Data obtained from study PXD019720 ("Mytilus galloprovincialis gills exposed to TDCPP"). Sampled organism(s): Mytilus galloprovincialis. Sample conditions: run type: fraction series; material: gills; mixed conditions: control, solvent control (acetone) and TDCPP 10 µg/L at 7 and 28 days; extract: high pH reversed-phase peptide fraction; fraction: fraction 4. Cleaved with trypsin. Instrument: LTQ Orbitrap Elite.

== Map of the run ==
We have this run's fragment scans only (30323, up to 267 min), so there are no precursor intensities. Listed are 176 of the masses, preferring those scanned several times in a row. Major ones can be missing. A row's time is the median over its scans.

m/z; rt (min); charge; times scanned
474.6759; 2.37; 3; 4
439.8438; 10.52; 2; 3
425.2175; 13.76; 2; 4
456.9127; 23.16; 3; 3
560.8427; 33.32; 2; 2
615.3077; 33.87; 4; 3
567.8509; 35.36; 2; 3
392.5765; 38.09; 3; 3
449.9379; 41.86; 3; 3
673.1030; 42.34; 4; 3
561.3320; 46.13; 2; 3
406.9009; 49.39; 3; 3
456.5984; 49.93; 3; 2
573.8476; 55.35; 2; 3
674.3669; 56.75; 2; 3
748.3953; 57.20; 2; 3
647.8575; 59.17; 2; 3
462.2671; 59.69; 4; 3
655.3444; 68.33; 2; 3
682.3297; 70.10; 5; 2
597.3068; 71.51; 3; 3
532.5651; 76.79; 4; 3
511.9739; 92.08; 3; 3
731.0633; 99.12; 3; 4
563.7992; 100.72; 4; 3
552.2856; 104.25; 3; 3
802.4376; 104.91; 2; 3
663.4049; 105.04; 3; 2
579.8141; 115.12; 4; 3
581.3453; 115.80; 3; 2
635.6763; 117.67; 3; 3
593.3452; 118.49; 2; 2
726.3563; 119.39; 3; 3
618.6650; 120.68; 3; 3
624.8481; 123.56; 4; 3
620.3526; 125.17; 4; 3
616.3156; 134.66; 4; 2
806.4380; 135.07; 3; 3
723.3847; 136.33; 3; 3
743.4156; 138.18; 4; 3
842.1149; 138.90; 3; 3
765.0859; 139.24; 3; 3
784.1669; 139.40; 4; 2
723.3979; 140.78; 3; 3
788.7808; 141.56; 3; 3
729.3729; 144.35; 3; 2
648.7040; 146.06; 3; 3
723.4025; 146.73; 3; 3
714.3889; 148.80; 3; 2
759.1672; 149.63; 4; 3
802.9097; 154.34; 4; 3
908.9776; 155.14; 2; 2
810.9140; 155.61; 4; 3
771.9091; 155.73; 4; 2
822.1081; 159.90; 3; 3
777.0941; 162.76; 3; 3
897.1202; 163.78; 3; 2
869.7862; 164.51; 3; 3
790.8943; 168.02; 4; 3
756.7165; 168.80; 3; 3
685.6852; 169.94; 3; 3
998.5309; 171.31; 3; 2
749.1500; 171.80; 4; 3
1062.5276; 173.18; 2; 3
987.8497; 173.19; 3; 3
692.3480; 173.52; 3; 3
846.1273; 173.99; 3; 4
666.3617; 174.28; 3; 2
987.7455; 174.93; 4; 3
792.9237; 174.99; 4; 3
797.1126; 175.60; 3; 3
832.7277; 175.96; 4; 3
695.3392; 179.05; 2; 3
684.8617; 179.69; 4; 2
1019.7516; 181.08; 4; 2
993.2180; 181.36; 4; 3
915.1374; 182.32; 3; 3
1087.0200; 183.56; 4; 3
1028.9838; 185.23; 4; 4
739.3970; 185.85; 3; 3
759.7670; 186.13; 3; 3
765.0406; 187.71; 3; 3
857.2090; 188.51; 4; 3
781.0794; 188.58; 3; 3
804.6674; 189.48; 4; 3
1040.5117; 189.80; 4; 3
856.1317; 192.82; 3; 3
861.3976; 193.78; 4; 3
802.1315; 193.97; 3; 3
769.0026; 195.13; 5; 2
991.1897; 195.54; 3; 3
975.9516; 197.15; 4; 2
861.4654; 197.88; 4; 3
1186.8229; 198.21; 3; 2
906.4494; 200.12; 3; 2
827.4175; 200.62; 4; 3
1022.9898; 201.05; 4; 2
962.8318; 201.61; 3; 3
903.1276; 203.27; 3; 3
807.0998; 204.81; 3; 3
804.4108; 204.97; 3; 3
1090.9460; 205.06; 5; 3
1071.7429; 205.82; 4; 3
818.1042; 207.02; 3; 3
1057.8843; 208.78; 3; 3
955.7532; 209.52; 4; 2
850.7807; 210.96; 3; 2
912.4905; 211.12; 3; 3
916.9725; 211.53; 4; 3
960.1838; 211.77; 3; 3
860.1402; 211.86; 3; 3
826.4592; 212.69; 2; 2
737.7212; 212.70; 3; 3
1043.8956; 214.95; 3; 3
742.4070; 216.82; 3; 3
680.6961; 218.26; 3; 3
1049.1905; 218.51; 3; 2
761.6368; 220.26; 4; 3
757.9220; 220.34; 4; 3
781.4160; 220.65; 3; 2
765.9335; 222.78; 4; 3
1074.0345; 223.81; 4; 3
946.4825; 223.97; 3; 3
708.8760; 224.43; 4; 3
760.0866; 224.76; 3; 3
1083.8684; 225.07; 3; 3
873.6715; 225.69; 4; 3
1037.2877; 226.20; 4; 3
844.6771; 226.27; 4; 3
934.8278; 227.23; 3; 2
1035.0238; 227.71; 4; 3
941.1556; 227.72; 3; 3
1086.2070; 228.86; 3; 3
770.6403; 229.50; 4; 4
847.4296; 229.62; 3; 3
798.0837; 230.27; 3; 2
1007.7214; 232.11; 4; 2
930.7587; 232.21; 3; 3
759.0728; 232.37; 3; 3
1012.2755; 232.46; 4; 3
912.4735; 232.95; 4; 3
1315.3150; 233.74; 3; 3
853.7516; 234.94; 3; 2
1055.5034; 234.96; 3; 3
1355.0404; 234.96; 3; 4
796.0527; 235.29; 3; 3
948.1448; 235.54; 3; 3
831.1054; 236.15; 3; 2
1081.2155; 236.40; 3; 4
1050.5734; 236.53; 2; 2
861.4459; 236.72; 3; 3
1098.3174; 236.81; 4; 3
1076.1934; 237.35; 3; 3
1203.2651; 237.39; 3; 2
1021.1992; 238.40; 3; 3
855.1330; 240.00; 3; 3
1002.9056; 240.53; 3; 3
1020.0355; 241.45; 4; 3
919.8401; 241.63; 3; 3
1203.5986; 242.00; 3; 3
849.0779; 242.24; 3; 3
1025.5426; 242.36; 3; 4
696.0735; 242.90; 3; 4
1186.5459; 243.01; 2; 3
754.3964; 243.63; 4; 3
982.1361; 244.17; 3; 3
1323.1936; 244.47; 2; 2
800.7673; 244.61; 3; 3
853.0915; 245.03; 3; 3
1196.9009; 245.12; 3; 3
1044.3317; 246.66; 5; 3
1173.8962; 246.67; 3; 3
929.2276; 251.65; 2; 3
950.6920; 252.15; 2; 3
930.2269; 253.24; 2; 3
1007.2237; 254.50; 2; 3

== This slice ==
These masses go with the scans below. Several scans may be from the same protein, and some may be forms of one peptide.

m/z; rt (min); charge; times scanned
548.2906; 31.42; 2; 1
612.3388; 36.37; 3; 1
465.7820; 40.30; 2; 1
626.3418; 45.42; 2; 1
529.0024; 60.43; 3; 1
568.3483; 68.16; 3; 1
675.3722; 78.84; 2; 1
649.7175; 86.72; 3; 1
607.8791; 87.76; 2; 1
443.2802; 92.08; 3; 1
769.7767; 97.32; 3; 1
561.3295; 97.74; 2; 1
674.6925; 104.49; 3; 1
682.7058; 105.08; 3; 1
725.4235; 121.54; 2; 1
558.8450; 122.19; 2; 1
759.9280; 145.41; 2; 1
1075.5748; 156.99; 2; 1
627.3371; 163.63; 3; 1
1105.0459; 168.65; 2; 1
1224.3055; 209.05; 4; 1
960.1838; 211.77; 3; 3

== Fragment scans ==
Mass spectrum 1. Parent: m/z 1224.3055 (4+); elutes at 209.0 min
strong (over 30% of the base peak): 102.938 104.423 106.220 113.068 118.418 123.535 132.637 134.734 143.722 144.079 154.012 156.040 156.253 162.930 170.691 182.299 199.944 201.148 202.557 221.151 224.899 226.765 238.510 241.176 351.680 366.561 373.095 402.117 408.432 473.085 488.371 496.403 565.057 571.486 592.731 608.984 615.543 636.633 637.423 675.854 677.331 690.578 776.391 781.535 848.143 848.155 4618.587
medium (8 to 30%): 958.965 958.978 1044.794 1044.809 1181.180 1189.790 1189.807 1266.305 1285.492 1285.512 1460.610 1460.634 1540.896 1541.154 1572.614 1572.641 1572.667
Hits: none found

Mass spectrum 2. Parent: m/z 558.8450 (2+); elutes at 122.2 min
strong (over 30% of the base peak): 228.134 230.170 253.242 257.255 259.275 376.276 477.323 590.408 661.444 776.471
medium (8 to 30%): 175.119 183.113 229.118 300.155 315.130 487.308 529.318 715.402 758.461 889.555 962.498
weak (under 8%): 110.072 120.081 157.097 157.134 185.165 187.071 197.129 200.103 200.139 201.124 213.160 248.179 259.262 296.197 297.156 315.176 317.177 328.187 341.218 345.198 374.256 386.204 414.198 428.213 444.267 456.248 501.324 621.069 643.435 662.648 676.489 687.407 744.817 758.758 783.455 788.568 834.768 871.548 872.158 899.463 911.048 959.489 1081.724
Hits:
#1 AGVLDALTK[TMT6plex]	0.99
Fragment matches: 157.097 GV internal, 185.165 VL-CO internal, 187.071 DA internal, 200.139 a3, 201.124 LD-CO internal, 213.160 VL internal, 228.134 b3, 229.118 LD internal, 230.170 tag ion, 300.155 LDA internal, 328.187 VLD internal, 341.218 b4, 376.276 y1, 456.248 b5, 477.323 y2, 590.408 y3, 643.435 y4-H2O, 661.444 y4, 758.461 y5-H2O, 776.471 y5, 871.548 y6-H2O, 889.555 y6

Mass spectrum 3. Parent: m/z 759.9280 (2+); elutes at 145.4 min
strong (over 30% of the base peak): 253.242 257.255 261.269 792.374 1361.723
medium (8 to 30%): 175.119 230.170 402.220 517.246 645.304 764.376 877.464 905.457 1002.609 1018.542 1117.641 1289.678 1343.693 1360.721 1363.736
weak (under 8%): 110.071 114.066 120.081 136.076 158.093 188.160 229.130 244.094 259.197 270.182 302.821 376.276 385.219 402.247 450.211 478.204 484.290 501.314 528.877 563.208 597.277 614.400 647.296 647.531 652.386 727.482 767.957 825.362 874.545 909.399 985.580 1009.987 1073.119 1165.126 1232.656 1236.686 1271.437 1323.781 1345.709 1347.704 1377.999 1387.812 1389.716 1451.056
Hits:
#1 [TMT6plex]-GDDQFILVGVAR	0.99
Fragment matches: 120.081 Imm-F, 158.093 y1-NH3, 175.119 y1, 229.130 y2-NH3, 230.170 tag ion, 259.197 a1, 270.182 LVG internal, 385.219 y4-NH3, 402.220 b2, 402.247 y4, 484.290 y5-NH3, 501.314 y5, 517.246 b3, 614.400 y6, 645.304 b4, 727.482 y7, 764.376 a5, 792.374 b5, 874.545 y8, 877.464 a6, 905.457 b6, 985.580 y9-NH3, 1002.609 y9, 1018.542 b7, 1117.641 y10, 1232.656 y11

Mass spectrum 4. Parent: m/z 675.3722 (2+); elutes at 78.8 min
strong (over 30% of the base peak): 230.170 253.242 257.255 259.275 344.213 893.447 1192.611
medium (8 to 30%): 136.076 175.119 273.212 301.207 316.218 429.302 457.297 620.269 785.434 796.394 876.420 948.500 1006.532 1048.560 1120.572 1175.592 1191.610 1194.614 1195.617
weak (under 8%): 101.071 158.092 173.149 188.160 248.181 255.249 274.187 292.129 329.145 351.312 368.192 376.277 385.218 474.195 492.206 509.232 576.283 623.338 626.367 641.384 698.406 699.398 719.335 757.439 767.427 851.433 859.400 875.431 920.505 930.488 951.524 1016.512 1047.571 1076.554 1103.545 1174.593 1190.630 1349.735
Hits:
#1 [TMT6plex]-NLPSGSYQVR	0.99
Fragment matches: 101.071 Imm-Q, 136.076 Imm-Y, 158.092 y1-NH3, 175.119 y1, 230.170 tag ion, 274.187 y2, 316.218 a1, 329.145 PSGS internal, 344.213 b1, 385.218 y3-NH3, 429.302 a2, 457.297 b2, 492.206 PSGSY internal, 620.269 PSGSYQ internal, 641.384 b4, 698.406 b5, 757.439 a6, 767.427 b6-H2O, 785.434 b6, 796.394 y7, 875.431 y8-H2O, 876.420 y8-NH3, 893.447 y8, 920.505 a7, 930.488 b7-H2O, 948.500 b7, 1006.532 y9, 1048.560 a8, 1076.554 b8, 1349.735 precursor

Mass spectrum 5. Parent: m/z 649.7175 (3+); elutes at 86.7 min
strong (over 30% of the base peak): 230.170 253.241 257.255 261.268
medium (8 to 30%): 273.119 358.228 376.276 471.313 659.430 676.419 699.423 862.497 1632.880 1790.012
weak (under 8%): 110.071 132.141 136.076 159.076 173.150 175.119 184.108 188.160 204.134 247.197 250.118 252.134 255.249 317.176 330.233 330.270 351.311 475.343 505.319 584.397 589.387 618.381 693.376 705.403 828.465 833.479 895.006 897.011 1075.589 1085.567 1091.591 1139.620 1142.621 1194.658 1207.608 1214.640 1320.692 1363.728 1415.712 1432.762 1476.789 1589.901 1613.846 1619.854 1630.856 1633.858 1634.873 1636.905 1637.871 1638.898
Hits:
#1 [TMT6plex]-QLLDEQEK[TMT6plex]EK[TMT6plex]	0.90
Fragment matches: 230.170 tag ion, 330.233 a1, 358.228 b1, 376.276 y1, 471.313 b2, 505.319 y2, 584.397 b3, 699.423 b4, 828.465 b5, 1085.567 b7, 1589.901 y9

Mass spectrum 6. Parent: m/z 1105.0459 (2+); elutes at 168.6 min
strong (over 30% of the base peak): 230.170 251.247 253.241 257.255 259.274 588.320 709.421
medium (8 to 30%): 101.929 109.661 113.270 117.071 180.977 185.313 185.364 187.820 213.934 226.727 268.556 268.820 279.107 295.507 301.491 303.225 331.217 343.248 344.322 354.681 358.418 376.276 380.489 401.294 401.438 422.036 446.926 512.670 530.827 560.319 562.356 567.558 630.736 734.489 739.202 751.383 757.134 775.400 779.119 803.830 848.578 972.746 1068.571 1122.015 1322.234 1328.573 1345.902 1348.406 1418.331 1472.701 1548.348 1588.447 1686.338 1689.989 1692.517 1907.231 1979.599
Hits:
#1 [TMT6plex]-TQEYFDEGEATFWK[TMT6plex]	0.99
Fragment matches: 230.170 tag ion, 303.225 a1, 331.217 b1, 376.276 y1, 560.319 a3, 562.356 y2, 588.320 b3, 709.421 y3, 751.383 b4

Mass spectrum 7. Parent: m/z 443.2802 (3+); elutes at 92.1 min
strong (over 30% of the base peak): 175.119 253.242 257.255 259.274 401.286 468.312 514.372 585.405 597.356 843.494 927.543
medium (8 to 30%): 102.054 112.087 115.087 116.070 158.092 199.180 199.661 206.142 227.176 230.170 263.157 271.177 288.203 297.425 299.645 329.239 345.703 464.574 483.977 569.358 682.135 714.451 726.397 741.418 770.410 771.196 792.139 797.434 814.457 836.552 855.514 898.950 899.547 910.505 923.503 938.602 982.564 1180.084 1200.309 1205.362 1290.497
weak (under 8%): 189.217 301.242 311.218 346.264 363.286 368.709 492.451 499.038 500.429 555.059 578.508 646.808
Hits:
#1 [TMT6plex]-VREEALLLR	0.99
Fragment matches: 102.054 Imm-E, 112.087 Imm-R-NH3, 158.092 y1-NH3, 175.119 y1, 199.180 LL-CO internal, 227.176 LL internal, 230.170 tag ion, 271.177 y2-NH3, 288.203 y2, 301.242 a1, 329.239 b1, 401.286 y3, 468.312 b2-NH3, 514.372 y4, 585.405 y5, 597.356 b3-NH3, 714.451 y6, 726.397 b4-NH3, 797.434 b5-NH3, 814.457 b5, 843.494 y7, 899.547 a6, 927.543 b6, 982.564 y8-NH3

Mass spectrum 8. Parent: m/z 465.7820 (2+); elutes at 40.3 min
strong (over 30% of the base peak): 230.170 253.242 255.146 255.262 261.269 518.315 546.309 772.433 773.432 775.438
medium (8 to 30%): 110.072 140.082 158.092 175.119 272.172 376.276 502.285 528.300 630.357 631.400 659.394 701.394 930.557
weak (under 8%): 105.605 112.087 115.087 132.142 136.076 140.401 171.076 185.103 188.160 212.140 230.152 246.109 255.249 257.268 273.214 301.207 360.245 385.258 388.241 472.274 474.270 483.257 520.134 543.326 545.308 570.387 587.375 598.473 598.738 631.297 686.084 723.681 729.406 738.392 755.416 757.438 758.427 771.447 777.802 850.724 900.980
Hits: no reliable match

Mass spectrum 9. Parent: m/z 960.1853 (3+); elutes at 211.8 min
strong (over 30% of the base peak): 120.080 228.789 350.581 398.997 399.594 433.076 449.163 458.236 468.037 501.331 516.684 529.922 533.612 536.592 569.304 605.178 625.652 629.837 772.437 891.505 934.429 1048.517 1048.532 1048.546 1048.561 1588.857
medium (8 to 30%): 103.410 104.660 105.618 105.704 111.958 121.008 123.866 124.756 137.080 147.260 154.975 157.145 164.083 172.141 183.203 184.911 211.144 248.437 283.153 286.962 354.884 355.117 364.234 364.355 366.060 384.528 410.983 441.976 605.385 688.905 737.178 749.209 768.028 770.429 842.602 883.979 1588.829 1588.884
Hits:
#1 [TMT6plex]-IVASDGFEIEPIEVESLIIHPGER	0.30
#2 [TMT6plex]-IVASDGFELEPIEVESLIIHPGER	0.30
The I/L forms fit the peaks equally well.
Fragment matches, taking the likeliest candidate: 120.080 Imm-F, 458.236 y4, 772.437 b6, 1048.546 b8, 1588.857 y14

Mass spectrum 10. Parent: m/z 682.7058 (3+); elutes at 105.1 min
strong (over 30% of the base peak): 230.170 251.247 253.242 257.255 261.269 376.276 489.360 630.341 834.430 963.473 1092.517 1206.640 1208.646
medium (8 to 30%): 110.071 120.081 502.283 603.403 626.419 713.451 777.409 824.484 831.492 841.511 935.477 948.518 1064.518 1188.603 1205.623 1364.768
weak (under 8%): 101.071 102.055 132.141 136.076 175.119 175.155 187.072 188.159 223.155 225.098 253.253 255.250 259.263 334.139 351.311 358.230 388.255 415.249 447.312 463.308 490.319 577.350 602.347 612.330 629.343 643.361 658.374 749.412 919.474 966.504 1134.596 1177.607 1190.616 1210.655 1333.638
Hits:
#1 [TMT6plex]-QGSQFGEEIQSHIK[TMT6plex]	0.99
Fragment matches: 101.071 Imm-Q, 102.055 Imm-E, 110.071 Imm-H, 120.081 Imm-F, 230.170 tag ion, 334.139 FGE internal, 358.230 b1, 376.276 y1, 415.249 b2, 489.360 y2, 502.283 b3, 602.347 a4, 612.330 b4-H2O, 626.419 y3, 630.341 b4, 713.451 y4, 749.412 a5, 777.409 b5, 824.484 y5-NH3, 834.430 b6, 841.511 y5, 935.477 a7, 963.473 b7, 1064.518 a8, 1092.517 b8

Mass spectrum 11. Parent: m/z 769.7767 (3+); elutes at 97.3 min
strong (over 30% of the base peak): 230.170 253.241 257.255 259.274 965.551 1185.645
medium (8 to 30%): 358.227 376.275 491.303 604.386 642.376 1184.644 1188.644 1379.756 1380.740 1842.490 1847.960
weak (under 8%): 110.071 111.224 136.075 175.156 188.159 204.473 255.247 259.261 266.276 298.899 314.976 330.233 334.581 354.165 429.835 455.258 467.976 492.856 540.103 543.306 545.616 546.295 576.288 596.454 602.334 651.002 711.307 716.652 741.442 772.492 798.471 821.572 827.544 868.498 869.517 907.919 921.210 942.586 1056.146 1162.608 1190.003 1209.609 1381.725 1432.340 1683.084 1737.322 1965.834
Hits:
#1 [TMT6plex]-QQGVVK[TMT6plex]EDPTYIDK[TMT6plex]	0.99
Fragment matches: 136.075 Imm-Y, 230.170 tag ion, 330.233 a1, 358.227 b1, 376.275 y1, 491.303 y2, 543.306 b3, 602.334 K[TMT6plex]ED internal, 604.386 y3, 642.376 b4, 741.442 b5, 868.498 y5, 965.551 y6, 1209.609 y8

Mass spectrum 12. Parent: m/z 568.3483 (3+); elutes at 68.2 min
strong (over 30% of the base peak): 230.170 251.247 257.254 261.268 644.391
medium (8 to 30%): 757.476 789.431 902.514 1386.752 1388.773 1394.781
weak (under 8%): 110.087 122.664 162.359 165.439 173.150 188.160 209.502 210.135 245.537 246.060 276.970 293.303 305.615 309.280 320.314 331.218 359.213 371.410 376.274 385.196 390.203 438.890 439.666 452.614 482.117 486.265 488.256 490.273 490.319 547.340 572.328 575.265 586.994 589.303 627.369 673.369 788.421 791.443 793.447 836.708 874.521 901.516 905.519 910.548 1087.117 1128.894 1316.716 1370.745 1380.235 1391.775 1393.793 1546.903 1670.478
Hits:
#1 [TMT6plex]-EETK[TMT6plex]LPGNK[TMT6plex]	0.99
Fragment matches: 230.170 tag ion, 331.218 a1, 359.213 b1, 376.274 y1, 488.256 b2, 490.319 y2, 547.340 y3, 589.303 b3, 627.369 y4-NH3, 644.391 y4, 757.476 y5

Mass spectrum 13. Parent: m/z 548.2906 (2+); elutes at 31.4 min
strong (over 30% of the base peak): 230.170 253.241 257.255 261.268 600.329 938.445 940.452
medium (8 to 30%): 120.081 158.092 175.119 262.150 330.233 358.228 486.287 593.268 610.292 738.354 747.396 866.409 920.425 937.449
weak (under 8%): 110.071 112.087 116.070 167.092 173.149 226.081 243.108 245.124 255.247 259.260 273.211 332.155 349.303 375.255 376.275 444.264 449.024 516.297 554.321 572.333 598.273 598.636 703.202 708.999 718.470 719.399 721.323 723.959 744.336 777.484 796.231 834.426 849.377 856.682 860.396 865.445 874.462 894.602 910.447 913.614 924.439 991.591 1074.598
Hits:
#1 [TMT6plex]-QQNFSSR	0.99
Fragment matches: 112.087 Imm-R-NH3, 120.081 Imm-F, 158.092 y1-NH3, 175.119 y1, 230.170 tag ion, 245.124 y2-NH3, 262.150 y2, 330.233 a1, 332.155 y3-NH3, 358.228 b1, 486.287 b2, 572.333 a3, 593.268 y5-NH3, 600.329 b3, 610.292 y5, 719.399 a4, 721.323 y6-NH3, 738.354 y6, 747.396 b4, 834.426 b5

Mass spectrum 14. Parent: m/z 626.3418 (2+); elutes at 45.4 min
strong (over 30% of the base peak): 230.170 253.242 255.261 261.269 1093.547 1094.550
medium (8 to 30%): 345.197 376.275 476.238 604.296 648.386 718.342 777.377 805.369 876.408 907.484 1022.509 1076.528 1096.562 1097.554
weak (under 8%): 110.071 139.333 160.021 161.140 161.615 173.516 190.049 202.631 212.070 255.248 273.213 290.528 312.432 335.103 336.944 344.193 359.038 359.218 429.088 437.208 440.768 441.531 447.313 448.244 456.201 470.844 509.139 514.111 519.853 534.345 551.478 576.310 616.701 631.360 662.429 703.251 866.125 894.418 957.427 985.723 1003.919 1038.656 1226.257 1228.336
Hits:
#1 [TMT6plex]-DMQNSAK[TMT6plex]	0.99
Fragment matches: 230.170 tag ion, 345.197 b1, 376.275 y1, 447.313 y2, 448.244 a2, 476.238 b2, 534.345 y3, 604.296 b3, 631.360 y4-NH3, 648.386 y4, 718.342 b4, 777.377 a5, 805.369 b5, 876.408 b6, 907.484 y6

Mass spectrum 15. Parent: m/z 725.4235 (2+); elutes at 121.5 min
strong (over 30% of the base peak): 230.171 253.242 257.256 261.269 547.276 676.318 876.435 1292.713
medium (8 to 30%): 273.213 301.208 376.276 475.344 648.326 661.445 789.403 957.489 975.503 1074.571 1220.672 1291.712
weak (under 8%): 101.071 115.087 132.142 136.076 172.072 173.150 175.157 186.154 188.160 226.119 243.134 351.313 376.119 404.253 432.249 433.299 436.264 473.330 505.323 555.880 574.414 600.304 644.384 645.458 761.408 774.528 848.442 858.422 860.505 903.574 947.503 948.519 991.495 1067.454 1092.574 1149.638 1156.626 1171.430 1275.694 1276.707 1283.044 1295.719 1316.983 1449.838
Hits:
#1 [TMT6plex]-AMDEISVVK[TMT6plex]	0.99
Fragment matches: 230.171 tag ion, 273.213 a1, 301.208 b1, 376.119 MDE internal, 376.276 y1, 404.253 a2, 432.249 b2, 475.344 y2, 547.276 b3, 574.414 y3, 648.326 a4, 661.445 y4, 676.318 b4, 761.408 a5, 774.528 y5, 789.403 b5, 848.442 a6, 858.422 b6-H2O, 876.435 b6, 903.574 y6, 947.503 a7, 957.489 b7-H2O, 975.503 b7, 1074.571 b8, 1149.638 y8, 1449.838 precursor

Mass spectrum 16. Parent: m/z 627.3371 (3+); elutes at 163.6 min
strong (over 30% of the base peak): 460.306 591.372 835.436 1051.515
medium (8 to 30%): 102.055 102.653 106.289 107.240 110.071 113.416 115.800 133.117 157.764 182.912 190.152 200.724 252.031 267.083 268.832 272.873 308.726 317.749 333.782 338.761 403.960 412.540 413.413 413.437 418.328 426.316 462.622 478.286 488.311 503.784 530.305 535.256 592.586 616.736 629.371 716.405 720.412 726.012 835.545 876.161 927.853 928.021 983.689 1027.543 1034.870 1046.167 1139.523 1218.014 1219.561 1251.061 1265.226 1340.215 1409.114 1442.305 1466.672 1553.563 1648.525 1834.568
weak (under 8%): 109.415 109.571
Hits:
#1 [TMT6plex]-FTLEDTDLSVANAVR	0.99
Fragment matches: 102.055 Imm-E, 478.286 b2, 530.305 y5, 591.372 b3, 629.371 y6, 716.405 y7, 720.412 b4, 835.436 b5, 1027.543 y10-H2O, 1051.515 b7

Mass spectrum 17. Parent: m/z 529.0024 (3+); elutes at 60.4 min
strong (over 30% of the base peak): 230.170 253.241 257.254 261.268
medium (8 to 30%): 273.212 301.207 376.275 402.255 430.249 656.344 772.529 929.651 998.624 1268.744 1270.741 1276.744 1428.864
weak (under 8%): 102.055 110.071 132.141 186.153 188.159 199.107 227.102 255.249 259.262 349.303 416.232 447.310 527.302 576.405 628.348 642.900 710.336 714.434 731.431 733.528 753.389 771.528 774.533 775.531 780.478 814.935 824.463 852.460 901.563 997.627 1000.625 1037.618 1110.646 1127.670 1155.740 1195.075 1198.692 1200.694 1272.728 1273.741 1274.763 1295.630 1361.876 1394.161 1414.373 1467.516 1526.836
Hits:
#1 [TMT6plex]-AEPEPVK[TMT6plex]K[TMT6plex]	0.99
Fragment matches: 102.055 Imm-E, 230.170 tag ion, 273.212 a1, 301.207 b1, 376.275 y1, 402.255 a2, 430.249 b2, 527.302 b3, 628.348 a4, 642.900 y7^2, 656.344 b4, 733.528 y2, 753.389 b5, 852.460 b6, 929.651 y4, 1155.740 y6

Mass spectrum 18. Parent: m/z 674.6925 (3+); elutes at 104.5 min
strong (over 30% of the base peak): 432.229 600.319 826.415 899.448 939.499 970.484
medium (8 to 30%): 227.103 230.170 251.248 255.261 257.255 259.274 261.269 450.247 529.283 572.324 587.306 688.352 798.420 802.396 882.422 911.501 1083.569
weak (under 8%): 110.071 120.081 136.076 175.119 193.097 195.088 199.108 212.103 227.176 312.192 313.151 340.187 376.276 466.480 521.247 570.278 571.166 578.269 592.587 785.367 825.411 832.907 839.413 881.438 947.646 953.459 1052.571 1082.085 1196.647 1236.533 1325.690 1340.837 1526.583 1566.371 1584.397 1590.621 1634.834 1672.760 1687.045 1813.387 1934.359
Hits:
#1 [TMT6plex]-SDPAPEIIAPNTHGAFR	0.99
Fragment matches: 110.071 Imm-H, 120.081 Imm-F, 175.119 y1, 195.088 HG internal, 199.108 PE-CO internal, 212.103 PN internal, 227.103 PE internal, 227.176 II internal, 230.170 tag ion, 313.151 PNT internal, 340.187 PEI internal, 432.229 b2, 450.247 y4, 529.283 b3, 570.278 y5-NH3, 572.324 a4, 578.269 PNTHGA internal, 587.306 y5, 600.319 b4, 688.352 y6, 785.367 y7-NH3, 798.420 a6, 802.396 y7, 826.415 b6, 881.438 y8-H2O, 882.422 y8-NH3, 899.448 y8, 911.501 a7, 939.499 b7, 953.459 y9-NH3, 970.484 y9, 1083.569 y10, 1196.647 y11, 1325.690 y12

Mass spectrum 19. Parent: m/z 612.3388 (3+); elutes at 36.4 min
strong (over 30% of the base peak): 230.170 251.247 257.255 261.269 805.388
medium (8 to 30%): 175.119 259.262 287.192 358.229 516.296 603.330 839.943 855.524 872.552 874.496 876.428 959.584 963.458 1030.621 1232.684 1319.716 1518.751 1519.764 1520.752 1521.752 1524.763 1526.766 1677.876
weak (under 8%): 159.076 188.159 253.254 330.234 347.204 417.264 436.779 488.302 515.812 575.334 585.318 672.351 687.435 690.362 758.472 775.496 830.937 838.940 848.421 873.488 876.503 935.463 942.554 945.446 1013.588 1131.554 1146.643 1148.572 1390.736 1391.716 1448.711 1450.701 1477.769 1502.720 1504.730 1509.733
Hits:
#1 [TMT6plex]-GASASSDASPAK[TMT6plex]ATR	0.99
Fragment matches: 159.076 AS internal, 175.119 y1, 230.170 tag ion, 287.192 b1, 330.234 a2, 347.204 y3, 358.229 b2, 417.264 a3, 436.779 y6^2, 488.302 a4, 515.812 y8^2, 516.296 b4, 575.334 a5, 585.318 b5-H2O, 603.330 b5, 672.351 b6-H2O, 687.435 y4-NH3, 690.362 b6, 758.472 y5-NH3, 775.496 y5, 805.388 b7, 855.524 y6-NH3, 872.552 y6, 876.428 b8, 935.463 a9, 942.554 y7-NH3, 945.446 b9-H2O, 959.584 y7, 963.458 b9, 1013.588 y8-NH3, 1030.621 y8, 1131.554 b11, 1232.684 y10, 1319.716 y11, 1390.736 y12, 1477.769 y13

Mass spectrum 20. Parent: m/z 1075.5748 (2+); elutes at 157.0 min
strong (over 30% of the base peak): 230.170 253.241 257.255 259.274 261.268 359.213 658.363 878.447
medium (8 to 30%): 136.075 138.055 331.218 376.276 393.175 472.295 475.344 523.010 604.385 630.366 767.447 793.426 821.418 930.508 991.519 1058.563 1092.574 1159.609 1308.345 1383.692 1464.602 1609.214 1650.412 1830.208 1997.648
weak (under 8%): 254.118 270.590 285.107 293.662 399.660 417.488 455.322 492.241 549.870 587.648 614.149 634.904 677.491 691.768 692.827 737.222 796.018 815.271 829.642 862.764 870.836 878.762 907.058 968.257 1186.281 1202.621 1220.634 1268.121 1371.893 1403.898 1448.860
Hits:
#1 [TMT6plex]-ELGEYGITQYYEVK[TMT6plex]	0.99
Fragment matches: 136.075 Imm-Y, 230.170 tag ion, 331.218 a1, 359.213 b1, 376.276 y1, 393.175 TQY internal, 472.295 b2, 475.344 y2, 604.385 y3, 630.366 a4, 658.363 b4, 767.447 y4, 793.426 a5, 821.418 b5, 878.447 b6, 930.508 y5, 991.519 b7, 1058.563 y6, 1092.574 b8, 1159.609 y7, 1202.621 b9-H2O, 1220.634 b9, 1383.692 b10

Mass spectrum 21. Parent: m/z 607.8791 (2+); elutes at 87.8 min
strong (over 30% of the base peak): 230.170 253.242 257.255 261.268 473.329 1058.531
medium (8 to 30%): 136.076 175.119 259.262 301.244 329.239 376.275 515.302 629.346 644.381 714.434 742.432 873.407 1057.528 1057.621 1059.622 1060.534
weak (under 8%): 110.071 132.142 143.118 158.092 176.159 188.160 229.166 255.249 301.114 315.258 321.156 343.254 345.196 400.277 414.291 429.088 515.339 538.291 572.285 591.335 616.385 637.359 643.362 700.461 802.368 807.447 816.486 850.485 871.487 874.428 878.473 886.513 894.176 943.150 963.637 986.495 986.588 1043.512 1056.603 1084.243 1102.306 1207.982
Hits:
#1 [TMT6plex]-VADNLPK[TMT6plex]	0.95
Fragment matches: 230.170 tag ion, 301.244 a1, 329.239 b1, 376.275 y1, 400.277 b2, 473.329 y2, 515.302 b3, 629.346 b4, 700.461 y4, 714.434 a5, 742.432 b5, 886.513 y6

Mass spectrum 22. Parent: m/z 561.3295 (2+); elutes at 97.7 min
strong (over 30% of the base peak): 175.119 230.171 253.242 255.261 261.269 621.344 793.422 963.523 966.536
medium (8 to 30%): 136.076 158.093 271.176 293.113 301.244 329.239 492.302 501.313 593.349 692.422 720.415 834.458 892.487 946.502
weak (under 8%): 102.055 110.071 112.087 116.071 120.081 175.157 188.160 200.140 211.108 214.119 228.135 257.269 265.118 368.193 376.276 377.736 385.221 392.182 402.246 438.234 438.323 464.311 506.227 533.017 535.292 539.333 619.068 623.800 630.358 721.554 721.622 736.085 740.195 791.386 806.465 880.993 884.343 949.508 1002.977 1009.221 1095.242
Hits:
#1 [TMT6plex]-VYEVNLR	0.99
Fragment matches: 102.055 Imm-E, 112.087 Imm-R-NH3, 136.076 Imm-Y, 158.093 y1-NH3, 175.119 y1, 230.171 tag ion, 271.176 y2-NH3, 301.244 a1, 329.239 b1, 385.221 y3-NH3, 392.182 YEV internal, 402.246 y3, 464.311 a2, 492.302 b2, 501.313 y4, 506.227 YEVN internal, 593.349 a3, 621.344 b3, 630.358 y5, 692.422 a4, 720.415 b4, 793.422 y6, 806.465 a5, 834.458 b5

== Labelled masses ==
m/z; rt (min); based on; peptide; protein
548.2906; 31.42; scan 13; [TMT6plex]-QQNFSSR; Uncharacterized protein (A0A8B6D0G2)
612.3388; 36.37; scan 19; [TMT6plex]-GASASSDASPAK[TMT6plex]ATR; Endonuclease/exonuclease/phosphatase domain-containing protein (A0A8B6C964)
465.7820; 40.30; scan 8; unlabelled; -
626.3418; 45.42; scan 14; [TMT6plex]-DMQNSAK[TMT6plex]; Uncharacterized protein (A0A8B6D0G2)
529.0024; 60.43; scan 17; [TMT6plex]-AEPEPVK[TMT6plex]K[TMT6plex]; Endonuclease/exonuclease/phosphatase domain-containing protein (A0A8B6C964)
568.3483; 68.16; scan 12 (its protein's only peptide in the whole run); [TMT6plex]-EETK[TMT6plex]LPGNK[TMT6plex]; D-dopachrome decarboxylase (A0A410GSX6) (rests on one peptide)
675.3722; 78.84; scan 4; [TMT6plex]-NLPSGSYQVR; Translocon-associated protein subunit delta (A0A8B6GCA5)
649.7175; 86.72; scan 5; [TMT6plex]-QLLDEQEK[TMT6plex]EK[TMT6plex]; VWFA domain-containing protein (A0A8B6FVB6)
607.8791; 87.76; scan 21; [TMT6plex]-VADNLPK[TMT6plex]; Zinc finger RNA-binding protein (A0A8B6FFE1)
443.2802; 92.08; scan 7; [TMT6plex]-VREEALLLR; VWFA domain-containing protein (A0A8B6FVB6)
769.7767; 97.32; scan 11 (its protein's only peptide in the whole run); [TMT6plex]-QQGVVK[TMT6plex]EDPTYIDK[TMT6plex]; ADP-ribosylation factor-binding protein GGA (A0A8B6GKH9) (rests on one peptide)
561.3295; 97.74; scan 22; [TMT6plex]-VYEVNLR; Dipeptidase (A0A8B6DQE9)
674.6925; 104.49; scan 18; [TMT6plex]-SDPAPEIIAPNTHGAFR; VWFA domain-containing protein (A0A8B6FVB6)
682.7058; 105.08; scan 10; [TMT6plex]-QGSQFGEEIQSHIK[TMT6plex]; UMP-CMP kinase (A0A8B6DMU9)
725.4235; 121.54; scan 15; [TMT6plex]-AMDEISVVK[TMT6plex]; UMP-CMP kinase (A0A8B6DMU9)
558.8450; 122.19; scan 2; AGVLDALTK[TMT6plex]; c-Myc-binding protein (A0A8B6GPL4)
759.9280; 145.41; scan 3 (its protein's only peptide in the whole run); [TMT6plex]-GDDQFILVGVAR; Splicing factor 3B subunit 3 (A0A8B6HHU2) (rests on one peptide)
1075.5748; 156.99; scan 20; [TMT6plex]-ELGEYGITQYYEVK[TMT6plex]; aldehyde dehydrogenase (NAD(+)) (A0A8B6DV58)
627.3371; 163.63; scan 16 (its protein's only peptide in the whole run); [TMT6plex]-FTLEDTDLSVANAVR; DNA-directed RNA polymerase II subunit RPB3 (A0A8B6GIV3) (rests on one peptide)
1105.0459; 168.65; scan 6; [TMT6plex]-TQEYFDEGEATFWK[TMT6plex]; Endonuclease/exonuclease/phosphatase domain-containing protein (A0A8B6C964)
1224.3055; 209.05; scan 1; unlabelled; -
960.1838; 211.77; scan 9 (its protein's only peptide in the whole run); [TMT6plex]-IVASDGFEIEPIEVESLIIHPGER (only a guess); Uncharacterized protein (A0A8B6GUJ5), if the peptide is right (rests on one peptide)

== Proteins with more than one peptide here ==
- Scans 5, 7 and 18: 3 peptides of VWFA domain-containing protein (MGAL_10B079265, A0A8B6FVB6). These scans cover residues 559-568, 590-598 and 788-804 of its 1072 residues.
- Scans 6, 17 and 19: 3 peptides of Endonuclease/exonuclease/phosphatase domain-containing protein (MGAL_10B017030, A0A8B6C964). These scans cover residues 26-33, 36-50 and 746-759 of its 994 residues.
- Scans 10 and 15: 2 peptides of UMP-CMP kinase (MGAL_10B055101, A0A8B6DMU9). These scans cover residues 46-59 and 104-112 of its 194 residues.
- Scans 13 and 14: 2 peptides of Uncharacterized protein (MGAL_10B052987, A0A8B6D0G2). These scans cover residues 24-30 and 89-95 of its 175 residues.